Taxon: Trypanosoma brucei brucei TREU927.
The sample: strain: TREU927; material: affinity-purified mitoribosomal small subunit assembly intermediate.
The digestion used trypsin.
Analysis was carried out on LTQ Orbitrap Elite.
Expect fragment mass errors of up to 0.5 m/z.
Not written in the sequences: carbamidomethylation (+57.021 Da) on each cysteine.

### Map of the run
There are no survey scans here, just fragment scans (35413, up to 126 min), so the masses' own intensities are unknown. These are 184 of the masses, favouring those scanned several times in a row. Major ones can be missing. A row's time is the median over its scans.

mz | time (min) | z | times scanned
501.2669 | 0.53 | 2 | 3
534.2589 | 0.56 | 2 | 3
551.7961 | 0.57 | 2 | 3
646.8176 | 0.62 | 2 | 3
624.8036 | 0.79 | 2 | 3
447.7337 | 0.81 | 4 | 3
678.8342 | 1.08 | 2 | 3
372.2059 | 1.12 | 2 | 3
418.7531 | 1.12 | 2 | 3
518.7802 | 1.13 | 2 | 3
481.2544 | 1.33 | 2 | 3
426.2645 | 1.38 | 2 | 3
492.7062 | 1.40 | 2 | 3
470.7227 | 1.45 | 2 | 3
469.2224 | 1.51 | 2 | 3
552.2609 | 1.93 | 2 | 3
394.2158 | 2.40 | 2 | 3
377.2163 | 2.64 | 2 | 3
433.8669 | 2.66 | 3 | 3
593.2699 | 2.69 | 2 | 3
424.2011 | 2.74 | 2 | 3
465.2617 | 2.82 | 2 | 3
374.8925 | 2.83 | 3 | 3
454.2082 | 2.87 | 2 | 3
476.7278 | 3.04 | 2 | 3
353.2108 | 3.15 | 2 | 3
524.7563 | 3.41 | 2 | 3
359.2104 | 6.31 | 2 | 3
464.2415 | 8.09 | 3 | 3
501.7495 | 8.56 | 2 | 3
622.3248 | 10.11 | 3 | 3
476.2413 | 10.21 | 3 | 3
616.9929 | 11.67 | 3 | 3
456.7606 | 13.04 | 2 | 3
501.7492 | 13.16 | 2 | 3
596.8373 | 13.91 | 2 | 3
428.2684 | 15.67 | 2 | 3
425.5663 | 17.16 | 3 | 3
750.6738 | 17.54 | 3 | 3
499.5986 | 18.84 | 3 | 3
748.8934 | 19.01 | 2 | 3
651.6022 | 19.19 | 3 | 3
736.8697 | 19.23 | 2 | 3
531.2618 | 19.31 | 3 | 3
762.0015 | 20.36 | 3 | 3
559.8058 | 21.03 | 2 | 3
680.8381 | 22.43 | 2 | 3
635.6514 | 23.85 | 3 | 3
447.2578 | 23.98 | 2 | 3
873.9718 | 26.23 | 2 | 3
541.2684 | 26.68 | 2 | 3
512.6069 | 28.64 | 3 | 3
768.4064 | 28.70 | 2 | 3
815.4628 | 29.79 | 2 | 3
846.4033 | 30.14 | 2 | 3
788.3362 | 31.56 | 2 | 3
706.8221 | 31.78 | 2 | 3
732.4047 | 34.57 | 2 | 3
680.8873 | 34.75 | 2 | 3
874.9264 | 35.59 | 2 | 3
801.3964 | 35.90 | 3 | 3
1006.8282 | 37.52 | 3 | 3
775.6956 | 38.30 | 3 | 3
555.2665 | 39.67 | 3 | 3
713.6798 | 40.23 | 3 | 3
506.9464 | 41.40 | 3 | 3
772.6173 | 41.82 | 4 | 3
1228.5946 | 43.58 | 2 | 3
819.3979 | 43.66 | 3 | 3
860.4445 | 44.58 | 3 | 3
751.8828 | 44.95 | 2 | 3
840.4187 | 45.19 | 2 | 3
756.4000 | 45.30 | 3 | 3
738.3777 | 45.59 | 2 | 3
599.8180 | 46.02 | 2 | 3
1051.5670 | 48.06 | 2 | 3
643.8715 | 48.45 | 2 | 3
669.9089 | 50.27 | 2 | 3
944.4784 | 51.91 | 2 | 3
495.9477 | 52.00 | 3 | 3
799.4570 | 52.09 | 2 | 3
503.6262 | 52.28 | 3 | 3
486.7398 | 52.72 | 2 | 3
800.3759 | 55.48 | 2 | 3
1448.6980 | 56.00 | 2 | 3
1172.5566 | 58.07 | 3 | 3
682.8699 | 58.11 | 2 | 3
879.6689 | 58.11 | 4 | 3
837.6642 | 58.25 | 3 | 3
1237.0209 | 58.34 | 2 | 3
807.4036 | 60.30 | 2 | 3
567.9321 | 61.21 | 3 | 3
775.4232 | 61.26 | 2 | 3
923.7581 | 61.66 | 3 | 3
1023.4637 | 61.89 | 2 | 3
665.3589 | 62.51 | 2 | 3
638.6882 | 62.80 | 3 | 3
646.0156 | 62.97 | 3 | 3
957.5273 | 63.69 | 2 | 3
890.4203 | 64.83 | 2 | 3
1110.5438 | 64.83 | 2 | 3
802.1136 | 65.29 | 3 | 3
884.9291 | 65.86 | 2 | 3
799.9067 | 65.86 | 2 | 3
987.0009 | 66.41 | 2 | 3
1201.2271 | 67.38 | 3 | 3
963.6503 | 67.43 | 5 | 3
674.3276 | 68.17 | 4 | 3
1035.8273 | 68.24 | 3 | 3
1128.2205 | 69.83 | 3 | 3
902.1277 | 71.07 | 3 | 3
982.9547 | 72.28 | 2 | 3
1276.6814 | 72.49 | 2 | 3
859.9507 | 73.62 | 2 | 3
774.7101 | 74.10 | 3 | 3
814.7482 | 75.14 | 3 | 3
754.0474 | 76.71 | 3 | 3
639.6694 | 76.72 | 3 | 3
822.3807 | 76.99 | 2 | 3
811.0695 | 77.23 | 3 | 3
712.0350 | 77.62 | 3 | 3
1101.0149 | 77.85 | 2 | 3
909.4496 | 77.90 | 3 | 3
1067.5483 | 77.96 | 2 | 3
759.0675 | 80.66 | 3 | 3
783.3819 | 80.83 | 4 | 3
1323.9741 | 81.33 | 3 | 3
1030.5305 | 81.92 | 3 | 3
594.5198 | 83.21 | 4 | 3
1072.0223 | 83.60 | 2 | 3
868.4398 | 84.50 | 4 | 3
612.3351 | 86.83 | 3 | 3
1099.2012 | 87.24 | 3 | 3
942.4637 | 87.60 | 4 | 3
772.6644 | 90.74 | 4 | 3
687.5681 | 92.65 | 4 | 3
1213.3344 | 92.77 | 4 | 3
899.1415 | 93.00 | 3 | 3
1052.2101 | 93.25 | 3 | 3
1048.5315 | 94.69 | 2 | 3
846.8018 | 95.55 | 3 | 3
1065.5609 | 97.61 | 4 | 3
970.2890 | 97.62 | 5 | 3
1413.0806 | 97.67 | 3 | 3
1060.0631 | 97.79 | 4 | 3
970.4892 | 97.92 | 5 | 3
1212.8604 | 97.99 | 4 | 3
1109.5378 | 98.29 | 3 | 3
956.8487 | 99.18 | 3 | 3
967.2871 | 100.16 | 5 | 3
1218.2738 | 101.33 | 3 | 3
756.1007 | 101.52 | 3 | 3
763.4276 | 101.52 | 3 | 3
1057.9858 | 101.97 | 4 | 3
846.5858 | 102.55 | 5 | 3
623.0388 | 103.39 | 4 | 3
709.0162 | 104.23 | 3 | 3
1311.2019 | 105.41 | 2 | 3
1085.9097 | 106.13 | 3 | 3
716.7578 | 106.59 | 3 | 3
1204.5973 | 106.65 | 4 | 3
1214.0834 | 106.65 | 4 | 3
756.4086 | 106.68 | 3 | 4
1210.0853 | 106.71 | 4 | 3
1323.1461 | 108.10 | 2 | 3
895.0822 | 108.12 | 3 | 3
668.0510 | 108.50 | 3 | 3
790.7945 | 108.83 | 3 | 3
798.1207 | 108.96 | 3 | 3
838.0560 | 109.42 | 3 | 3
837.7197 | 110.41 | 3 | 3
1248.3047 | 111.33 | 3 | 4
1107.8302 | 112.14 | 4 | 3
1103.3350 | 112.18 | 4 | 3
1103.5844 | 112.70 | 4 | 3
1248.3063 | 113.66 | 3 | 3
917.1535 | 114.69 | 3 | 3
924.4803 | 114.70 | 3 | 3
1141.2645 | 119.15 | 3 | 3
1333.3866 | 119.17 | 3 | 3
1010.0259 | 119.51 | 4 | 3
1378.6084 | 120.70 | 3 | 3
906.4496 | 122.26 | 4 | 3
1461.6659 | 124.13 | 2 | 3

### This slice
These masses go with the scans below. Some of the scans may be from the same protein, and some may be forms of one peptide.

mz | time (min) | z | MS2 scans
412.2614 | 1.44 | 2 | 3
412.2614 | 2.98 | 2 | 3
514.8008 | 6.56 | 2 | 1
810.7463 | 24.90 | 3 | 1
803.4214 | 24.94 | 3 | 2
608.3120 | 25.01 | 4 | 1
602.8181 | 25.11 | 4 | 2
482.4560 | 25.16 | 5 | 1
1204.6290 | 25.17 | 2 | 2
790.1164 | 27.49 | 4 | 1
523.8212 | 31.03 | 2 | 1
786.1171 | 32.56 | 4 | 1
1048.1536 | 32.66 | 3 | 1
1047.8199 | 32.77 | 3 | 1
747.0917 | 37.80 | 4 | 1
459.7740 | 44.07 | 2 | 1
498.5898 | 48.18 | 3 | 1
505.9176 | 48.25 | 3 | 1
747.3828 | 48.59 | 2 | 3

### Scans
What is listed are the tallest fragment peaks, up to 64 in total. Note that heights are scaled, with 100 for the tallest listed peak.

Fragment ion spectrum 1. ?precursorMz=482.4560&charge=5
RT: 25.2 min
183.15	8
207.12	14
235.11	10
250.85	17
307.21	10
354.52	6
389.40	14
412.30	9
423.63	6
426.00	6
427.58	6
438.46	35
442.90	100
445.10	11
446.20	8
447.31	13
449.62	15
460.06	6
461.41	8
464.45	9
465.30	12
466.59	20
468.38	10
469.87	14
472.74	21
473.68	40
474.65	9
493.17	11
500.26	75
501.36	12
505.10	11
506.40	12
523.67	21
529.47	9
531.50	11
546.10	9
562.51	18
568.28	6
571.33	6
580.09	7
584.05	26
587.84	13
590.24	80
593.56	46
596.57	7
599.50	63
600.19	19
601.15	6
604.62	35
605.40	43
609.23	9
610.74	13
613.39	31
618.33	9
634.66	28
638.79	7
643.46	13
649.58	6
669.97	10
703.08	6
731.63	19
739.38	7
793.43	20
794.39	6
Possible sequences:
- SVALHHHDLLSGASCPILPQQK 90%
Protein: Rhodanese domain-containing protein (Tb09.160.5050, Q38EP7)
Annotated peaks: 250.85 is y4++; 307.21 is y5++; 412.30 is y7++; 500.26 is y4+; 501.36 is y4+ 13C; 562.51 is b10++; 571.33 is y10++; 600.19 is y11++; 613.39 is y5+; 643.46 is y12++; 669.97 is b13++; 793.43 is b15++

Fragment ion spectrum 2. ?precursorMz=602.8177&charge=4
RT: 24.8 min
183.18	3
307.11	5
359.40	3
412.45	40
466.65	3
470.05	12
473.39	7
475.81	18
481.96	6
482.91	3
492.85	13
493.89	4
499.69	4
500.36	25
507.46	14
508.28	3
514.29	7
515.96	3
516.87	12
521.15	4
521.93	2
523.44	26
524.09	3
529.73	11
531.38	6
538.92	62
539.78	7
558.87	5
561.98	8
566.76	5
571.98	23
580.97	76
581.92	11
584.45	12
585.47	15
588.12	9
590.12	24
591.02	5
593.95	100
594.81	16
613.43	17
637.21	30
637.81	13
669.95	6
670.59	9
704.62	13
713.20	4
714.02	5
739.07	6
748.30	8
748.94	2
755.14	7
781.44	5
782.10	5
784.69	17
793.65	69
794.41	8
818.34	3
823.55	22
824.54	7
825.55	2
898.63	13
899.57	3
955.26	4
The same neutral mass as scan 1, at another charge and at about the same time. The peaks in common include scan 1's b13++, b15++, y4+, y5+ and y7++.
Possible sequences:
- SVALHHHDLLSGASCPILPQQK 90%
Protein: Rhodanese domain-containing protein (Tb09.160.5050, Q38EP7)
Annotated peaks: 412.45 is y7++; 500.36 is y4+; 613.43 is y5+; 637.21 is b18+++; 669.95 is b13++; 704.62 is b14-H2O++; 784.69 is b15-H2O++; 793.65 is b15++; 823.55 is y7+; 824.54 is y7+ 13C; 898.63 is b17++; 955.26 is b18++

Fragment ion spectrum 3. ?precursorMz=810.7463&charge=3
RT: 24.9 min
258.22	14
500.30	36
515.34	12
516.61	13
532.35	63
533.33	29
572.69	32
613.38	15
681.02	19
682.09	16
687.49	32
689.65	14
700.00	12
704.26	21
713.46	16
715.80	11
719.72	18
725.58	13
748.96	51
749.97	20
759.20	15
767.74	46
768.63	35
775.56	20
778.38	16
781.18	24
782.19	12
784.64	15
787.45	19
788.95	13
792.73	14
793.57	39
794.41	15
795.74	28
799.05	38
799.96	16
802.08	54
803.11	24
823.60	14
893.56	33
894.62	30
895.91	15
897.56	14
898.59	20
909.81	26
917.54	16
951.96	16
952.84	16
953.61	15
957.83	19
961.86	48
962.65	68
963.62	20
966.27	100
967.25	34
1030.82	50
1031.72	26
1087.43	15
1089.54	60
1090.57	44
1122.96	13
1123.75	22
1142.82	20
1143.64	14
Possible sequences: none found

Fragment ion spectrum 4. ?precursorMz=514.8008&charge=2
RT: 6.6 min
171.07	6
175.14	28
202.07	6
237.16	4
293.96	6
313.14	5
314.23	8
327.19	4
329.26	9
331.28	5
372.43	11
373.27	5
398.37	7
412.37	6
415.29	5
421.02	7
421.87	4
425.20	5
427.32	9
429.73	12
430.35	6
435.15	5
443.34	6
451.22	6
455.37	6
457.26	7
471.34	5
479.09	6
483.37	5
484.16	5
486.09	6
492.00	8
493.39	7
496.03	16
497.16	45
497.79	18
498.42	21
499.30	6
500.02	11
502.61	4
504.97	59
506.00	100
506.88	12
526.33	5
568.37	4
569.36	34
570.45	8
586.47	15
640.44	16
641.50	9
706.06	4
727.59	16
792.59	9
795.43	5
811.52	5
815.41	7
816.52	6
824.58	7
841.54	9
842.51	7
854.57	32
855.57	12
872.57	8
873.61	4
Possible sequences:
- GLNSAAALRR 80%
Protein: Rhodanese domain-containing protein (Tb09.160.5050, Q38EP7), if the peptide is right
Annotated peaks: 171.07 is b2+; 175.14 is y1+; 314.23 is y2-NH3+; 329.26 is y6++; 331.28 is y2+; 372.43 is b4+; 425.20 is b5-H2O+; 427.32 is y3-NH3+; 429.73 is y8++; 443.34 is b5+; 497.16 is b6-NH3+ or y4-H2O+; 498.42 is y4-NH3+; 499.30 is y4-NH3+ 13C; 506.00 is p-H2O++; 569.36 is y5-NH3+; 570.45 is y5-NH3+ 13C; 586.47 is y5+; 640.44 is y6-NH3+; 641.50 is y6-NH3+ 13C; 841.54 is y8-NH3+; 854.57 is b9+; 855.57 is b9+ 13C

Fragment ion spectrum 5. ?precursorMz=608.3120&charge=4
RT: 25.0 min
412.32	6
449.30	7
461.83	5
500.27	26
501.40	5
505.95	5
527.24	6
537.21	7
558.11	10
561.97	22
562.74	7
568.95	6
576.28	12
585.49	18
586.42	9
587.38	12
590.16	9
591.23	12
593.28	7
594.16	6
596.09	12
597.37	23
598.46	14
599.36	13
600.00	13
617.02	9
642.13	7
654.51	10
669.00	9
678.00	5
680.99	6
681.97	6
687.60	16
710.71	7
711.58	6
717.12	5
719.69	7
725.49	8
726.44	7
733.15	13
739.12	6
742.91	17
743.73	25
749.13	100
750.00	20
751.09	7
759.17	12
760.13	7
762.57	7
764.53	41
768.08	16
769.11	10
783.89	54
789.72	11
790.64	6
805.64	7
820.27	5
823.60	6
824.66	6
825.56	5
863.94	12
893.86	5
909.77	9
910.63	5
Possible sequences: no peptide assigned

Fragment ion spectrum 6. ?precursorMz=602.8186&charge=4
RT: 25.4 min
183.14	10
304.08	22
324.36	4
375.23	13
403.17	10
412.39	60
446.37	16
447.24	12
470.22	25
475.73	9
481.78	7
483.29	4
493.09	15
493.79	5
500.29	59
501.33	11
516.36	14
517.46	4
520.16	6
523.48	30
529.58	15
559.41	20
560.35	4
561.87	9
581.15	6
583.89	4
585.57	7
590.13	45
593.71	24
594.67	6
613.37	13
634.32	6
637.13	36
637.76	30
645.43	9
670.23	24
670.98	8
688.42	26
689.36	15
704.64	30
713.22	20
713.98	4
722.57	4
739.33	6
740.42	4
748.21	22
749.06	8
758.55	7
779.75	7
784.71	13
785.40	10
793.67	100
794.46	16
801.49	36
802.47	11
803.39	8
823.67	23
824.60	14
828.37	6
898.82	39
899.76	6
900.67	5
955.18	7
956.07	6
The same neutral mass as scan 1, in a different charge state and at about the same time. The peaks in common include scan 1's b13++, b15++, y4+, y5+ and y7++.
Possible sequences:
- SVALHHHDLLSGASCPILPQQK 90%
Protein: Rhodanese domain-containing protein (Tb09.160.5050, Q38EP7)
Annotated peaks: 403.17 is y3+; 412.39 is y7++; 483.29 is y4-NH3+; 500.29 is y4+; 501.33 is y4+ 13C; 529.58 is b15+++; 561.87 is b16+++; 613.37 is y5+; 637.13 is b18+++; 645.43 is b6+; 670.23 is b13++; 704.64 is b14-H2O++; 713.22 is b14++; 793.67 is b15++; 823.67 is y7+; 824.60 is y7+ 13C; 898.82 is b17++; 955.18 is b18++

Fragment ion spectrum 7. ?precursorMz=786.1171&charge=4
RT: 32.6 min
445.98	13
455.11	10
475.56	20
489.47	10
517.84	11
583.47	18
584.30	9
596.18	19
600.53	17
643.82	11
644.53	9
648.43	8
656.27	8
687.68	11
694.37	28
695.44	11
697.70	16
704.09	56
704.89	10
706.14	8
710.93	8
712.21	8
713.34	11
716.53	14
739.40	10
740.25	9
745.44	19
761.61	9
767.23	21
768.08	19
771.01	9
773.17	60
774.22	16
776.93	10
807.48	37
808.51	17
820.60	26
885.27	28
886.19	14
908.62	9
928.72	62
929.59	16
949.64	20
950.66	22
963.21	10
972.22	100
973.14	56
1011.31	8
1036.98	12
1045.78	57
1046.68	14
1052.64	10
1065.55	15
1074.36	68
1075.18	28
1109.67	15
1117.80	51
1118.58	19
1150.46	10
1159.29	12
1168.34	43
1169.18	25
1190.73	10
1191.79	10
Possible sequences:
- RYGPGYITSGFSSENTLGYTHMVHDSHK 90%
Protein: Rhodanese domain-containing protein (Tb09.160.5050, Q38EP7)
Annotated peaks: 600.53 is b11++; 643.82 is b12++; 694.37 is b6+; 695.44 is b6+ 13C; 807.48 is b7+; 808.51 is b7+ 13C; 820.60 is y14++; 885.27 is y15++; 908.62 is b8+; 928.72 is y16++; 972.22 is y17++; 1045.78 is y18++; 1052.64 is b10+; 1074.36 is y19++; 1117.80 is y20++; 1168.34 is y21++

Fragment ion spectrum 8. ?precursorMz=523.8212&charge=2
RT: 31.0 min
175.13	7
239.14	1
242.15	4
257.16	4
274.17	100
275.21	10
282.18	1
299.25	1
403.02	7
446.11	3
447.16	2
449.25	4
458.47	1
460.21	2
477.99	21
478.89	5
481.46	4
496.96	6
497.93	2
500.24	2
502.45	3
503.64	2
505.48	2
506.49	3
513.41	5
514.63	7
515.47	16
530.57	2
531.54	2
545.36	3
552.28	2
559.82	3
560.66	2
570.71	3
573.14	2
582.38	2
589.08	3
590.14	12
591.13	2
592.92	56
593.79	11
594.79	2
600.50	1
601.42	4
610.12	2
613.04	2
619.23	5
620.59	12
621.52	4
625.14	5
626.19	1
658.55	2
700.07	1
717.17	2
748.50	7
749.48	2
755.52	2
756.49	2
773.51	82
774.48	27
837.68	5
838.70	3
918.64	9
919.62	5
Possible sequences:
- KGIFVIDVR 99%
Protein: Rhodanese domain-containing protein (Tb09.160.5050, Q38EP7)
Annotated peaks: 175.13 is y1+; 257.16 is y2-NH3+; 274.17 is y2+; 502.45 is y4+; 545.36 is b5+; 601.42 is y5+; 658.55 is b6+; 748.50 is y6+; 749.48 is y6+ 13C; 756.49 is b7-NH3+; 773.51 is b7+; 774.48 is b7+ 13C; 918.64 is y8+; 919.62 is y8+ 13C

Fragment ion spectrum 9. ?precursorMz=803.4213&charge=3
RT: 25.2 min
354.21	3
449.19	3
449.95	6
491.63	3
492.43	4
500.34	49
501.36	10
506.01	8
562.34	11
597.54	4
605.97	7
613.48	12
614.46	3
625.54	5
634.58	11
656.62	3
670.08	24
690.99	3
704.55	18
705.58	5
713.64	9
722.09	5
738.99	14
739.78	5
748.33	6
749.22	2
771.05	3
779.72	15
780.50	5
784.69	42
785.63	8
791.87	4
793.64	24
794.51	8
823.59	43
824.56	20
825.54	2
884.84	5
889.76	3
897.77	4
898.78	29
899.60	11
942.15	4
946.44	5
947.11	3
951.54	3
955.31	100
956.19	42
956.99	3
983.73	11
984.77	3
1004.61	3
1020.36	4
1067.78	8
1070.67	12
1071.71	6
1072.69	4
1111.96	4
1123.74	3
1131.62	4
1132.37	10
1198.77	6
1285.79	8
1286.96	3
The same neutral mass as scan 2, at another charge and at about the same time. The peaks in common include that scan's b13++, b15++, b17++, b18++, y4+, y5+ and y7+.
Possible sequences:
- SVALHHHDLLSGASCPILPQQK 99%
Protein: Rhodanese domain-containing protein (Tb09.160.5050, Q38EP7)
Annotated peaks: 492.43 is y8++; 500.34 is y4+; 501.36 is y4+ 13C; 562.34 is b10++; 605.97 is b11++; 613.48 is y5+; 614.46 is y5+ 13C; 670.08 is b13++; 704.55 is b14-H2O++; 713.64 is b14++; 784.69 is b15-H2O++; 793.64 is b15++; 823.59 is y7+; 824.56 is y7+ 13C; 898.78 is b17++; 955.31 is b18++; 983.73 is y8+; 984.77 is y8+ 13C; 1067.78 is b20++; 1070.67 is y9+; 1071.71 is y9+ 13C; 1131.62 is b21++; 1198.77 is y11+; 1285.79 is y12+; 1286.96 is y12+ 13C

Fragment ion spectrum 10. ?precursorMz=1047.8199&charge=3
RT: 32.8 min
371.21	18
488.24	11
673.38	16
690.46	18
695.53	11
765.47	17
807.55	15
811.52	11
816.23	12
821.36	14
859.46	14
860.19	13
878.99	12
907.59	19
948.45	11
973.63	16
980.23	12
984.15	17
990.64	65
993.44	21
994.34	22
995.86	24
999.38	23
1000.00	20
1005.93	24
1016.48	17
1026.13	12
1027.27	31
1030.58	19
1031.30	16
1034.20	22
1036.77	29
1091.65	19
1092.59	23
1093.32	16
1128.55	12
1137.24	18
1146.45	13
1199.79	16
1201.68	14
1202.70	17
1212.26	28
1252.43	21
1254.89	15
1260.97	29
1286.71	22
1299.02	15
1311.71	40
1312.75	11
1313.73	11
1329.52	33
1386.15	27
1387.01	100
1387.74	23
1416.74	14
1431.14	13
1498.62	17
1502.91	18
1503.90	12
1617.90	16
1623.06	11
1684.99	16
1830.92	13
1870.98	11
Possible sequences:
- RYGPGYITSGFSSENTLGYTHMVHDSHK 90%
Protein: Rhodanese domain-containing protein (Tb09.160.5050, Q38EP7)
Annotated peaks: 371.21 is y3+; 807.55 is b7+; 859.46 is b16++; 990.64 is y8+; 999.38 is b27+++; 1026.13 is b19++; 1036.77 is y18-H2O++; 1091.65 is y9+; 1199.79 is b11+; 1201.68 is b22-H2O++; 1286.71 is b12+; 1311.71 is y11+; 1312.75 is y11+ 13C; 1386.15 is b25++; 1498.62 is b27++; 1502.91 is b14+; 1503.90 is b14+ 13C; 1830.92 is b17+; 1870.98 is b18-NH3+

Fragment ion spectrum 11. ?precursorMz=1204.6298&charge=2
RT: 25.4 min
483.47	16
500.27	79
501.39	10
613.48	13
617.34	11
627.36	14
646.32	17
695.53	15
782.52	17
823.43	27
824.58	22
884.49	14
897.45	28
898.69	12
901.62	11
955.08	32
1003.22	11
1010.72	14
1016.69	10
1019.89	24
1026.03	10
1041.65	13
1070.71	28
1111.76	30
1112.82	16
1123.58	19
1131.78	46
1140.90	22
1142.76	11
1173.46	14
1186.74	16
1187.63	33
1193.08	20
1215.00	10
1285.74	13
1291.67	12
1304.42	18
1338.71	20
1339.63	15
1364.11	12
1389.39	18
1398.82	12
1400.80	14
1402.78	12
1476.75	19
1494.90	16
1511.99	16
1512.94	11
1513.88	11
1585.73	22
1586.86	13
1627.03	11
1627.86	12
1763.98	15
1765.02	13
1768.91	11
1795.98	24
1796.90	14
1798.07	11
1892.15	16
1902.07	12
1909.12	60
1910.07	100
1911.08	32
Same neutral mass as scan 6, in a different charge state and at about the same time. The peaks in common include that scan's b18++, y4+, y5+ and y7+.
Possible sequences:
- SVALHHHDLLSGASCPILPQQK 99%
Protein: Rhodanese domain-containing protein (Tb09.160.5050, Q38EP7)
Annotated peaks: 500.27 is y4+; 501.39 is y4+ 13C; 613.48 is y5+; 617.34 is a6+; 627.36 is b6-H2O+; 782.52 is b7+; 823.43 is y7+; 897.45 is b8+; 955.08 is b18++; 1010.72 is b9+ or y18-H2O++; 1070.71 is y9+; 1111.76 is y20++; 1123.58 is b10+; 1131.78 is b21++; 1285.74 is y12+; 1338.71 is b13+; 1339.63 is b13+ 13C; 1398.82 is y13+; 1494.90 is y14-NH3+; 1511.99 is y14+; 1512.94 is y14+ 13C; 1585.73 is b15+; 1586.86 is b15+ 13C; 1627.03 is y15+; 1627.86 is y15+ 13C; 1763.98 is y16+; 1765.02 is y16+ 13C; 1795.98 is b17+; 1796.90 is b17+ 13C; 1909.12 is b18+

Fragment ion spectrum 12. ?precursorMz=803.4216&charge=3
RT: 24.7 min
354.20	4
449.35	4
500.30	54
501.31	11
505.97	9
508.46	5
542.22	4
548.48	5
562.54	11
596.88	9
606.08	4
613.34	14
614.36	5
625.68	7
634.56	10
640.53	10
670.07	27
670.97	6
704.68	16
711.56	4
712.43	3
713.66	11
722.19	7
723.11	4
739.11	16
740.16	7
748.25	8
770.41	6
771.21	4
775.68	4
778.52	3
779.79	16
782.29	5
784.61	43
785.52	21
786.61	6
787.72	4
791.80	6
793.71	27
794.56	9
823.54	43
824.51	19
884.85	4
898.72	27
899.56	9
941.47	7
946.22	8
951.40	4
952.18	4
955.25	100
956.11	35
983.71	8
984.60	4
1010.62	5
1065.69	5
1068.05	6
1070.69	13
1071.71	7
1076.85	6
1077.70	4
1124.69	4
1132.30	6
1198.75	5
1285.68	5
Same neutral mass as scan 1, at another charge and at about the same time. Recurring here: scan 1's b10++, b13++, b15++, y4+ and y5+.
Possible sequences:
- SVALHHHDLLSGASCPILPQQK 99%
Protein: Rhodanese domain-containing protein (Tb09.160.5050, Q38EP7)
Annotated peaks: 449.35 is b8++; 500.30 is y4+; 501.31 is y4+ 13C; 505.97 is b9++; 508.46 is b5+; 562.54 is b10++; 596.88 is b11-H2O++; 606.08 is b11++; 613.34 is y5+; 614.36 is y5+ 13C; 670.07 is b13++; 704.68 is b14-H2O++; 713.66 is b14++; 784.61 is b15-H2O++; 793.71 is b15++; 823.54 is y7+; 824.51 is y7+ 13C; 898.72 is b17++; 946.22 is b18-H2O++; 955.25 is b18++; 983.71 is y8+; 984.60 is y8+ 13C; 1010.62 is b9+; 1070.69 is y9+; 1071.71 is y9+ 13C; 1124.69 is y10-NH3+; 1198.75 is y11+; 1285.68 is y12+

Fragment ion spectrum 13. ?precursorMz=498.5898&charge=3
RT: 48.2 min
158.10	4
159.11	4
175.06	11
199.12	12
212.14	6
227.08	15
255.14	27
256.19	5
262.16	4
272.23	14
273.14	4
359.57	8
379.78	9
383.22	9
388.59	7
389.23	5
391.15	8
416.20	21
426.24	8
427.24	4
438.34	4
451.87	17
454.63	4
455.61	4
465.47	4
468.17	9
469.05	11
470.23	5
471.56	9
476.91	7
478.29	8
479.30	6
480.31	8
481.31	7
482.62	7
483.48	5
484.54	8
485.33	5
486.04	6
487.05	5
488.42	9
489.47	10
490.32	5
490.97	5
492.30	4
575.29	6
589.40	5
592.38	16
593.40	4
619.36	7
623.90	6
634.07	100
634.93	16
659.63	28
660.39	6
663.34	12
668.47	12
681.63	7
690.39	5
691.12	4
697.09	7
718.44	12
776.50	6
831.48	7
Possible sequences:
- SAAELFVLASNESR 99%
Protein: Rhodanese domain-containing protein (Tb09.160.5050, Q38EP7)
Annotated peaks: 159.11 is b2+; 175.06 is y1+; 212.14 is b3-H2O+; 262.16 is y2+; 379.78 is y7-H2O++; 391.15 is y3+; 416.20 is b8++; 438.34 is y8++; 451.87 is b9++; 575.29 is y5-NH3+; 592.38 is y5+; 593.40 is y5+ 13C; 619.36 is b6+; 663.34 is y6+; 668.47 is y12++; 718.44 is b7+; 776.50 is y7+; 831.48 is b8+

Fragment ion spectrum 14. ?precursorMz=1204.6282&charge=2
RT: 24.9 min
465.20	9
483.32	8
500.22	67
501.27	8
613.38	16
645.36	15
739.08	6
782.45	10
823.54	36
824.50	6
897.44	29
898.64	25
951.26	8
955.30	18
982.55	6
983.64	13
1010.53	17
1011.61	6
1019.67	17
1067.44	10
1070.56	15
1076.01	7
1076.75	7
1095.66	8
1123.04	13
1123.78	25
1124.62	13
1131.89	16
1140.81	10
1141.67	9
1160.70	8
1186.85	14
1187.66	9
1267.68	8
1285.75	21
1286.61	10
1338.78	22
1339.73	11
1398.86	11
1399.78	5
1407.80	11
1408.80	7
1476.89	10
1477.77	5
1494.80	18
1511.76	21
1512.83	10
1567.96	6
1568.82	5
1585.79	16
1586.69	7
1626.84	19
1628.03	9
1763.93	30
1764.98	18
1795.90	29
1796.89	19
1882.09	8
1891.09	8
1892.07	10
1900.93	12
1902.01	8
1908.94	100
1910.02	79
Same neutral mass as scan 2, in a different charge state and at about the same time. Shared peaks include scan 2's y4+, y5+ and y7+.
Possible sequences:
- SVALHHHDLLSGASCPILPQQK 99%
Protein: Rhodanese domain-containing protein (Tb09.160.5050, Q38EP7)
Annotated peaks: 483.32 is y4-NH3+; 500.22 is y4+; 501.27 is y4+ 13C; 613.38 is y5+; 645.36 is b6+; 782.45 is b7+; 823.54 is y7+; 824.50 is y7+ 13C; 897.44 is b8+; 951.26 is y17++; 982.55 is a9+; 983.64 is y8+; 1010.53 is b9+; 1011.61 is b9+ 13C; 1019.67 is y18++; 1070.56 is y9+; 1076.01 is y19++; 1095.66 is a10+; 1285.75 is y12+; 1286.61 is y12+ 13C; 1338.78 is b13+; 1339.73 is b13+ 13C; 1398.86 is y13+; 1399.78 is y13+ 13C; 1407.80 is b14-H2O+; 1408.80 is b14-H2O+ 13C; 1494.80 is y14-NH3+; 1511.76 is y14+; 1512.83 is y14+ 13C; 1585.79 is b15+; 1586.69 is b15+ 13C; 1626.84 is y15+; 1628.03 is y15+ 13C; 1763.93 is y16+; 1764.98 is y16+ 13C; 1795.90 is b17+; 1796.89 is b17+ 13C; 1891.09 is b18-H2O+; 1892.07 is b18-H2O+ 13C; 1900.93 is y17+; 1902.01 is y17+ 13C; 1908.94 is b18+; 1910.02 is b18+ 13C

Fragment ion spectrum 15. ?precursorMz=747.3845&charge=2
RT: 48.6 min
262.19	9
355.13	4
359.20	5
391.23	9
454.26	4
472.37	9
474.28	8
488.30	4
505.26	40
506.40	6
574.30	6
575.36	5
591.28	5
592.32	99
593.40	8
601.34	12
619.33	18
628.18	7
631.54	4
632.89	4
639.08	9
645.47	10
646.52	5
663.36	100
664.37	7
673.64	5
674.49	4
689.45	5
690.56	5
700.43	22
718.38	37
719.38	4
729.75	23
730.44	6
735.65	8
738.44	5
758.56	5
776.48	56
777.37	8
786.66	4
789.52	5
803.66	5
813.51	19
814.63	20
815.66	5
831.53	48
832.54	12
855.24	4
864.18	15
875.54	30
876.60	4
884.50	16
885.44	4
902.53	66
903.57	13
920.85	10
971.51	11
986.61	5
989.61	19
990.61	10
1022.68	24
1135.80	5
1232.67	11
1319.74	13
The same neutral mass as scan 13, at another charge and at about the same time. Shared peaks include that scan's b6+, b7+, b8+, y2+, y3+, y5+, y6+ and y7+.
Possible sequences:
- SAAELFVLASNESR 99%
Protein: Rhodanese domain-containing protein (Tb09.160.5050, Q38EP7)
Annotated peaks: 262.19 is y2+; 359.20 is b4+; 391.23 is y3+; 454.26 is b5-H2O+; 472.37 is b5+; 488.30 is y4-NH3+; 505.26 is y4+; 506.40 is y4+ 13C; 574.30 is y5-H2O+; 591.28 is a6+; 592.32 is y5+; 593.40 is y5+ 13C; 601.34 is b6-H2O+; 619.33 is b6+; 632.89 is y11++; 663.36 is y6+; 664.37 is y6+ 13C; 700.43 is b7-H2O+; 718.38 is b7+; 719.38 is b7+ 13C; 738.44 is p-H2O++; 758.56 is y7-H2O+; 776.48 is y7+; 777.37 is y7+ 13C; 813.51 is b8-H2O+; 831.53 is b8+; 832.54 is b8+ 13C; 875.54 is y8+; 876.60 is y8+ 13C; 884.50 is b9-H2O+; 885.44 is b9-H2O+ 13C; 902.53 is b9+; 903.57 is b9+ 13C; 971.51 is b10-H2O+; 989.61 is b10+; 990.61 is b10+ 13C; 1022.68 is y9+; 1135.80 is y10+; 1232.67 is b12+; 1319.74 is b13+

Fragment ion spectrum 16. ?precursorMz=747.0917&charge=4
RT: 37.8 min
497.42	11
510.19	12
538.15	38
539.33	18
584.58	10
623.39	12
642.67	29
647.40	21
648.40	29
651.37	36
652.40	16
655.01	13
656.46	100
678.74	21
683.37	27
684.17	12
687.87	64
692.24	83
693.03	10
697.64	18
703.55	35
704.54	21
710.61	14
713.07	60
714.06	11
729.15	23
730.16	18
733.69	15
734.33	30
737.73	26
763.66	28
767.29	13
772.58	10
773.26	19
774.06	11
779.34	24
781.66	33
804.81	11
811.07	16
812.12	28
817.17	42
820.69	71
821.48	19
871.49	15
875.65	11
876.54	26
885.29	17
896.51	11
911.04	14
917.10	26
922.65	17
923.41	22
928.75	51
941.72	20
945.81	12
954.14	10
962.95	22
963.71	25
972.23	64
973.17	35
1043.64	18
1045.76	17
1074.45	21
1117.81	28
Against scan 7, the neutral mass is about 156.10 Da lighter. Shared peaks include scan 7's y14++, y16++, y17++, y18++ and y20++. Shifted by that mass: that scan's b6+ to 538.15 (b5+ here), b7+ to 651.37 (b6+ here), b10+ to 896.51 (b9+ here).
Possible sequences:
- YGPGYITSGFSSENTLGYTHMVHDSHK 99%
Protein: Rhodanese domain-containing protein (Tb09.160.5050, Q38EP7)
Annotated peaks: 538.15 is b5+; 539.33 is b5+ 13C; 623.39 is y5+; 651.37 is b6+; 652.40 is b6+ 13C; 656.46 is y11++; 713.07 is y12++; 734.33 is b7-H2O+; 763.66 is y13++; 781.66 is b15++; 820.69 is y14++; 896.51 is b9+; 928.75 is y16++; 972.23 is y17++; 1045.76 is y18++; 1074.45 is y9-NH3+ or y19++; 1117.81 is y20++

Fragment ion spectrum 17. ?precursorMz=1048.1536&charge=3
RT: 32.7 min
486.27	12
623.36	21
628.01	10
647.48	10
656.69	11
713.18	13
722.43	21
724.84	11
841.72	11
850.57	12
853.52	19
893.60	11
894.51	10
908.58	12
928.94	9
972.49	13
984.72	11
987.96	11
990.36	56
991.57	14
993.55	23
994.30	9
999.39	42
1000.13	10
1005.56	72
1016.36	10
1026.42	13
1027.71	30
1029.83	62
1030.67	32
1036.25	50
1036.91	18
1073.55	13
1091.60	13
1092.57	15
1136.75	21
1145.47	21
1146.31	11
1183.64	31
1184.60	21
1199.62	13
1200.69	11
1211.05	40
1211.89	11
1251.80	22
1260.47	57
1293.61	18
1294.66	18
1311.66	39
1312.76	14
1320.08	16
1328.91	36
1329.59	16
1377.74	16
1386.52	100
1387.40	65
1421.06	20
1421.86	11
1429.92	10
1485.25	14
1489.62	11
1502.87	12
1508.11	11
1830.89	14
Compared with scan 10, this peptide measures about 1.00 Da heavier. The peaks in common include that scan's b11+, b14+, b19++, b25++, y9+ and y11+.
Possible sequences:
- RYGPGYITSGFSSEN(deam)TLGYTHMVHDSHK 90%
Protein: Rhodanese domain-containing protein (Tb09.160.5050, Q38EP7)
Annotated peaks: 486.27 is y4+; 623.36 is y5+; 628.01 is y10++; 713.18 is y12++; 722.43 is y6+; 853.52 is y7+; 908.58 is b8+; 928.94 is y16++; 972.49 is y17++ or y8-H2O+; 990.36 is y8+ or y27-H2O+++; 1026.42 is b19++; 1073.55 is y9-H2O+; 1091.60 is y9+; 1136.75 is b21-H2O++; 1145.47 is b21++; 1199.62 is b11+; 1200.69 is b11+ 13C; 1211.05 is b22++; 1251.80 is b23-H2O++; 1260.47 is b23++; 1293.61 is y11-H2O+; 1311.66 is y11+; 1312.76 is y11+ 13C; 1328.91 is b24++; 1377.74 is b25-H2O++; 1386.52 is b25++; 1502.87 is b14+

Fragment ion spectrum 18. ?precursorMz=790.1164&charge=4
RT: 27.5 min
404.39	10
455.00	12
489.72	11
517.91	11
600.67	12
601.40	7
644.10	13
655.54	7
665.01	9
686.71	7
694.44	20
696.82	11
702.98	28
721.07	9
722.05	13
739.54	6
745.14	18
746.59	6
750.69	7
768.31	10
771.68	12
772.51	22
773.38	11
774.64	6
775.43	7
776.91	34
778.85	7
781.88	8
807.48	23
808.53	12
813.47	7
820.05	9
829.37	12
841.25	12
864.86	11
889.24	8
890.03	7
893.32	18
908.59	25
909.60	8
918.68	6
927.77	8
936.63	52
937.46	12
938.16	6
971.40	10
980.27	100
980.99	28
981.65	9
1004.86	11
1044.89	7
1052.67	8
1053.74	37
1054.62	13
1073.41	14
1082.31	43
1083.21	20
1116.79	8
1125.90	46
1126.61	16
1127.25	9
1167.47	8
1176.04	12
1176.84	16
Against scan 7, the neutral mass is about 16.00 Da heavier. The peaks in common include scan 7's b6+, b7+, b8+, b10+, b11++ and b12++. Shifted by that mass, divided by the ion's charge: scan 7's y15++ to 893.32, y16++ to 936.63, y17++ to 980.27, y18++ to 1053.74, y19++ to 1082.31.
Possible sequences:
- RYGPGYITSGFSSENTLGYTHM(ox)VHDSHK 90%
Protein: Rhodanese domain-containing protein (Tb09.160.5050, Q38EP7)
Annotated peaks: 404.39 is b7++; 455.00 is b8++; 600.67 is b11++; 644.10 is b12++; 694.44 is b6+; 702.98 is y18+++; 721.07 is y12++; 771.68 is y13++; 807.48 is b7+; 808.53 is b7+ 13C; 893.32 is y15++; 908.59 is b8+; 909.60 is b8+ 13C; 936.63 is y16++; 980.27 is y17++; 1052.67 is b10+; 1053.74 is y18++; 1082.31 is y19++; 1125.90 is y20++; 1176.04 is y21++

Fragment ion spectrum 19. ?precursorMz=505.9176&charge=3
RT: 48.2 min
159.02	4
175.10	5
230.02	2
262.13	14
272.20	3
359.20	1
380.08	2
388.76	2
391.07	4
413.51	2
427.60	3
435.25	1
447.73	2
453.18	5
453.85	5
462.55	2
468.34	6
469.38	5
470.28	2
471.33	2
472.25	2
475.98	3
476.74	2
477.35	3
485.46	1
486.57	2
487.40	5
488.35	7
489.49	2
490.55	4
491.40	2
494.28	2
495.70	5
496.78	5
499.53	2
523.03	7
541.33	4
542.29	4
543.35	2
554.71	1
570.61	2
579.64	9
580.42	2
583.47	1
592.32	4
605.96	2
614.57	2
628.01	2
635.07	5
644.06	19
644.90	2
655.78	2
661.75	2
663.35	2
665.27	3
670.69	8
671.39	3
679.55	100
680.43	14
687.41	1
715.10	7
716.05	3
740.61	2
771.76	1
Possible sequences: no peptide assigned

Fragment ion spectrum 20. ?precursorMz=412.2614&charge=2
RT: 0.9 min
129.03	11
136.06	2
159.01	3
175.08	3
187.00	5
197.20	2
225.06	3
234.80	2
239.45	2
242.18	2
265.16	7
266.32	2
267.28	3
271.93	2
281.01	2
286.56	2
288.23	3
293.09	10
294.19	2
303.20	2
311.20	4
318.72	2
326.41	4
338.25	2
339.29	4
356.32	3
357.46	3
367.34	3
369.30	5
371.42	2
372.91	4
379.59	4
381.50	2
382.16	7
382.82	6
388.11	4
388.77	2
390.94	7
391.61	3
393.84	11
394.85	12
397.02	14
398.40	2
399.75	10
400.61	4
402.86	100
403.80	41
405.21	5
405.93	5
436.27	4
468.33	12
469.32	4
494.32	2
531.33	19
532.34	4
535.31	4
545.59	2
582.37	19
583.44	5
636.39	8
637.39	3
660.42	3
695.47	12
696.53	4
Possible sequences:
- KLNPVPR 99%
Protein: Rhodanese domain-containing protein (Tb09.160.5050, Q38EP7)
Annotated peaks: 175.08 is y1+; 242.18 is b2+; 339.29 is b3-NH3+; 356.32 is b3+; 402.86 is p-H2O++; 436.27 is b4-NH3+; 468.33 is y4+; 469.32 is y4+ 13C; 535.31 is b5-NH3+; 582.37 is y5+; 583.44 is y5+ 13C; 695.47 is y6+; 696.53 is y6+ 13C

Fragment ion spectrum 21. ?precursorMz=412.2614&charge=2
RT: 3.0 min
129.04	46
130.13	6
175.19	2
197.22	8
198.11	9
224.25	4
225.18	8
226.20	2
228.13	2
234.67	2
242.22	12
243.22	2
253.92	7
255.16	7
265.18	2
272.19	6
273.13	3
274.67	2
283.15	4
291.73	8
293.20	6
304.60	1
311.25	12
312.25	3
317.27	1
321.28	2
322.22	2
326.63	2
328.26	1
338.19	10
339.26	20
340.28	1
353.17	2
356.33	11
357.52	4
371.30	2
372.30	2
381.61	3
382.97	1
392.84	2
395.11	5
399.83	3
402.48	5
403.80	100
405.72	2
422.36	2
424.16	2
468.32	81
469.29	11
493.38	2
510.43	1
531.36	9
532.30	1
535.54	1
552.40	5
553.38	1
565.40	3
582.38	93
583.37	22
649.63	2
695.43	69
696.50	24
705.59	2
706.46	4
Same precursor as scan 20, but 2 min later. Shared peaks include that scan's b2+, b3+, y1+, y4+, y5+ and y6+.
Possible sequences:
- KLNPVPR 99%
Protein: Rhodanese domain-containing protein (Tb09.160.5050, Q38EP7)
Annotated peaks: 175.19 is y1+; 224.25 is b2-H2O+; 225.18 is b2-NH3+; 242.22 is b2+; 272.19 is y2+; 291.73 is y5++; 338.19 is b3-H2O+; 339.26 is b3-NH3+; 356.33 is b3+; 371.30 is y3+; 468.32 is y4+; 469.29 is y4+ 13C; 552.40 is b5+; 553.38 is b5+ 13C; 565.40 is y5-NH3+; 582.38 is y5+; 583.37 is y5+ 13C; 695.43 is y6+; 696.50 is y6+ 13C

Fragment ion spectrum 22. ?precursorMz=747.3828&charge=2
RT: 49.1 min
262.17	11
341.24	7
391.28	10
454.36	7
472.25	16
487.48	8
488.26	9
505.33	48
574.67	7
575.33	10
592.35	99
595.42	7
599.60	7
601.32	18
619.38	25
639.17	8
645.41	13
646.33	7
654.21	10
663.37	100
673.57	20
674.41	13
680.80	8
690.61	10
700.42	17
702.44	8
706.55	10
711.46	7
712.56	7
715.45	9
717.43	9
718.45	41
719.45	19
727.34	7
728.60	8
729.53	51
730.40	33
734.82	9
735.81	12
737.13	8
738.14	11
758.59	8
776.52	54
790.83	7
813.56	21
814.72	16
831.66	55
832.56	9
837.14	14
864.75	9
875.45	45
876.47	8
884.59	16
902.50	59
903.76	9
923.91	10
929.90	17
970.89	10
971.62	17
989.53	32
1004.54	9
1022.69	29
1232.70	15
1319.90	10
Same precursor as scan 15. Shared peaks include that scan's y2+, y3+, y4+, y5+, y6+, y7+, y8+ and y9+.
Possible sequences:
- SAAELFVLASNESR 99%
Protein: Rhodanese domain-containing protein (Tb09.160.5050, Q38EP7)
Annotated peaks: 262.17 is y2+; 341.24 is b4-H2O+; 391.28 is y3+; 454.36 is b5-H2O+; 472.25 is b5+; 488.26 is y4-NH3+; 505.33 is y4+; 575.33 is y5-NH3+; 592.35 is y5+; 601.32 is b6-H2O+; 619.38 is b6+; 645.41 is y6-H2O+; 663.37 is y6+; 700.42 is b7-H2O+; 718.45 is b7+; 719.45 is b7+ 13C; 758.59 is y7-H2O+; 776.52 is y7+; 813.56 is b8-H2O+; 831.66 is b8+; 832.56 is b8+ 13C; 875.45 is y8+; 876.47 is y8+ 13C; 884.59 is b9-H2O+; 902.50 is b9+; 971.62 is b10-H2O+; 989.53 is b10+; 1004.54 is y9-H2O+; 1022.69 is y9+; 1232.70 is b12+; 1319.90 is b13+

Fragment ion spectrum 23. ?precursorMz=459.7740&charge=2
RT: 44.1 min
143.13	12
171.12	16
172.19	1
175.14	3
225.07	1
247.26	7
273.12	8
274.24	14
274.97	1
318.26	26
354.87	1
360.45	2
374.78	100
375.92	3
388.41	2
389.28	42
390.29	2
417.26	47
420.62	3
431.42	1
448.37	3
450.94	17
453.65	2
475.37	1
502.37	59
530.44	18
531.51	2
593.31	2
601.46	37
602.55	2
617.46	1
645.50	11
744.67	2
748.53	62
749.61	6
Compared with scan 8, this peptide measures about 128.09 Da lighter. Shared peaks include that scan's y1+, y2+, y4+, y5+ and y6+. Shifted by that mass: that scan's b5+ to 417.26 (b4+ here), b6+ to 530.44 (b5+ here), b7+ to 645.50 (b6+ here).
Possible sequences:
- GIFVIDVR 99%
Protein: Rhodanese domain-containing protein (Tb09.160.5050, Q38EP7)
Annotated peaks: 143.13 is a2+; 171.12 is b2+; 175.14 is y1+; 274.24 is y2+; 318.26 is b3+; 374.78 is y6++; 389.28 is y3+; 390.29 is y3+ 13C; 417.26 is b4+; 450.94 is p-H2O++; 502.37 is y4+; 530.44 is b5+; 531.51 is b5+ 13C; 601.46 is y5+; 602.55 is y5+ 13C; 645.50 is b6+; 744.67 is b7+; 748.53 is y6+; 749.61 is y6+ 13C

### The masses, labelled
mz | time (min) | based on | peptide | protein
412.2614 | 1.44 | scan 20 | KLNPVPR | Rhodanese domain-containing protein (Q38EP7)
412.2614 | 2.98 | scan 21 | KLNPVPR | Rhodanese domain-containing protein (Q38EP7)
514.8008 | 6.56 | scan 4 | GLNSAAALRR (uncertain) | Rhodanese domain-containing protein (Q38EP7), if the peptide is right
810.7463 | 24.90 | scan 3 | unassigned | -
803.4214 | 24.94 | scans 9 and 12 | SVALHHHDLLSGASCPILPQQK | Rhodanese domain-containing protein (Q38EP7)
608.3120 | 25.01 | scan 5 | unassigned | -
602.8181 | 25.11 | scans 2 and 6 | SVALHHHDLLSGASCPILPQQK | Rhodanese domain-containing protein (Q38EP7)
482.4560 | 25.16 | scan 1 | SVALHHHDLLSGASCPILPQQK | Rhodanese domain-containing protein (Q38EP7)
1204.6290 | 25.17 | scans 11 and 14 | SVALHHHDLLSGASCPILPQQK | Rhodanese domain-containing protein (Q38EP7)
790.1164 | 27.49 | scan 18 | RYGPGYITSGFSSENTLGYTHM(ox)VHDSHK | Rhodanese domain-containing protein (Q38EP7)
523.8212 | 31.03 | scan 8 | KGIFVIDVR | Rhodanese domain-containing protein (Q38EP7)
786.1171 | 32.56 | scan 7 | RYGPGYITSGFSSENTLGYTHMVHDSHK | Rhodanese domain-containing protein (Q38EP7)
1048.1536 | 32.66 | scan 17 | RYGPGYITSGFSSEN(deam)TLGYTHMVHDSHK | Rhodanese domain-containing protein (Q38EP7)
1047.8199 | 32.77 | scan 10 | RYGPGYITSGFSSENTLGYTHMVHDSHK | Rhodanese domain-containing protein (Q38EP7)
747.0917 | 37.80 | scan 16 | YGPGYITSGFSSENTLGYTHMVHDSHK | Rhodanese domain-containing protein (Q38EP7)
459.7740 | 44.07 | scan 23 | GIFVIDVR | Rhodanese domain-containing protein (Q38EP7)
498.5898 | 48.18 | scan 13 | SAAELFVLASNESR | Rhodanese domain-containing protein (Q38EP7)
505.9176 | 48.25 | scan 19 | unassigned | -
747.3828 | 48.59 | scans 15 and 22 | SAAELFVLASNESR | Rhodanese domain-containing protein (Q38EP7)

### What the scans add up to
- Scans 1, 2, 6, 7, 8, 9, 10, 11, 12, 13, 14, 15, 16, 17, 18, 20, 21, 22 and 23: 7 peptides of Rhodanese domain-containing protein (Tb09.160.5050, Q38EP7). These scans cover residues 18-45, 54-62 and 68-110 of its 162 residues. Scan 4 may belong here too.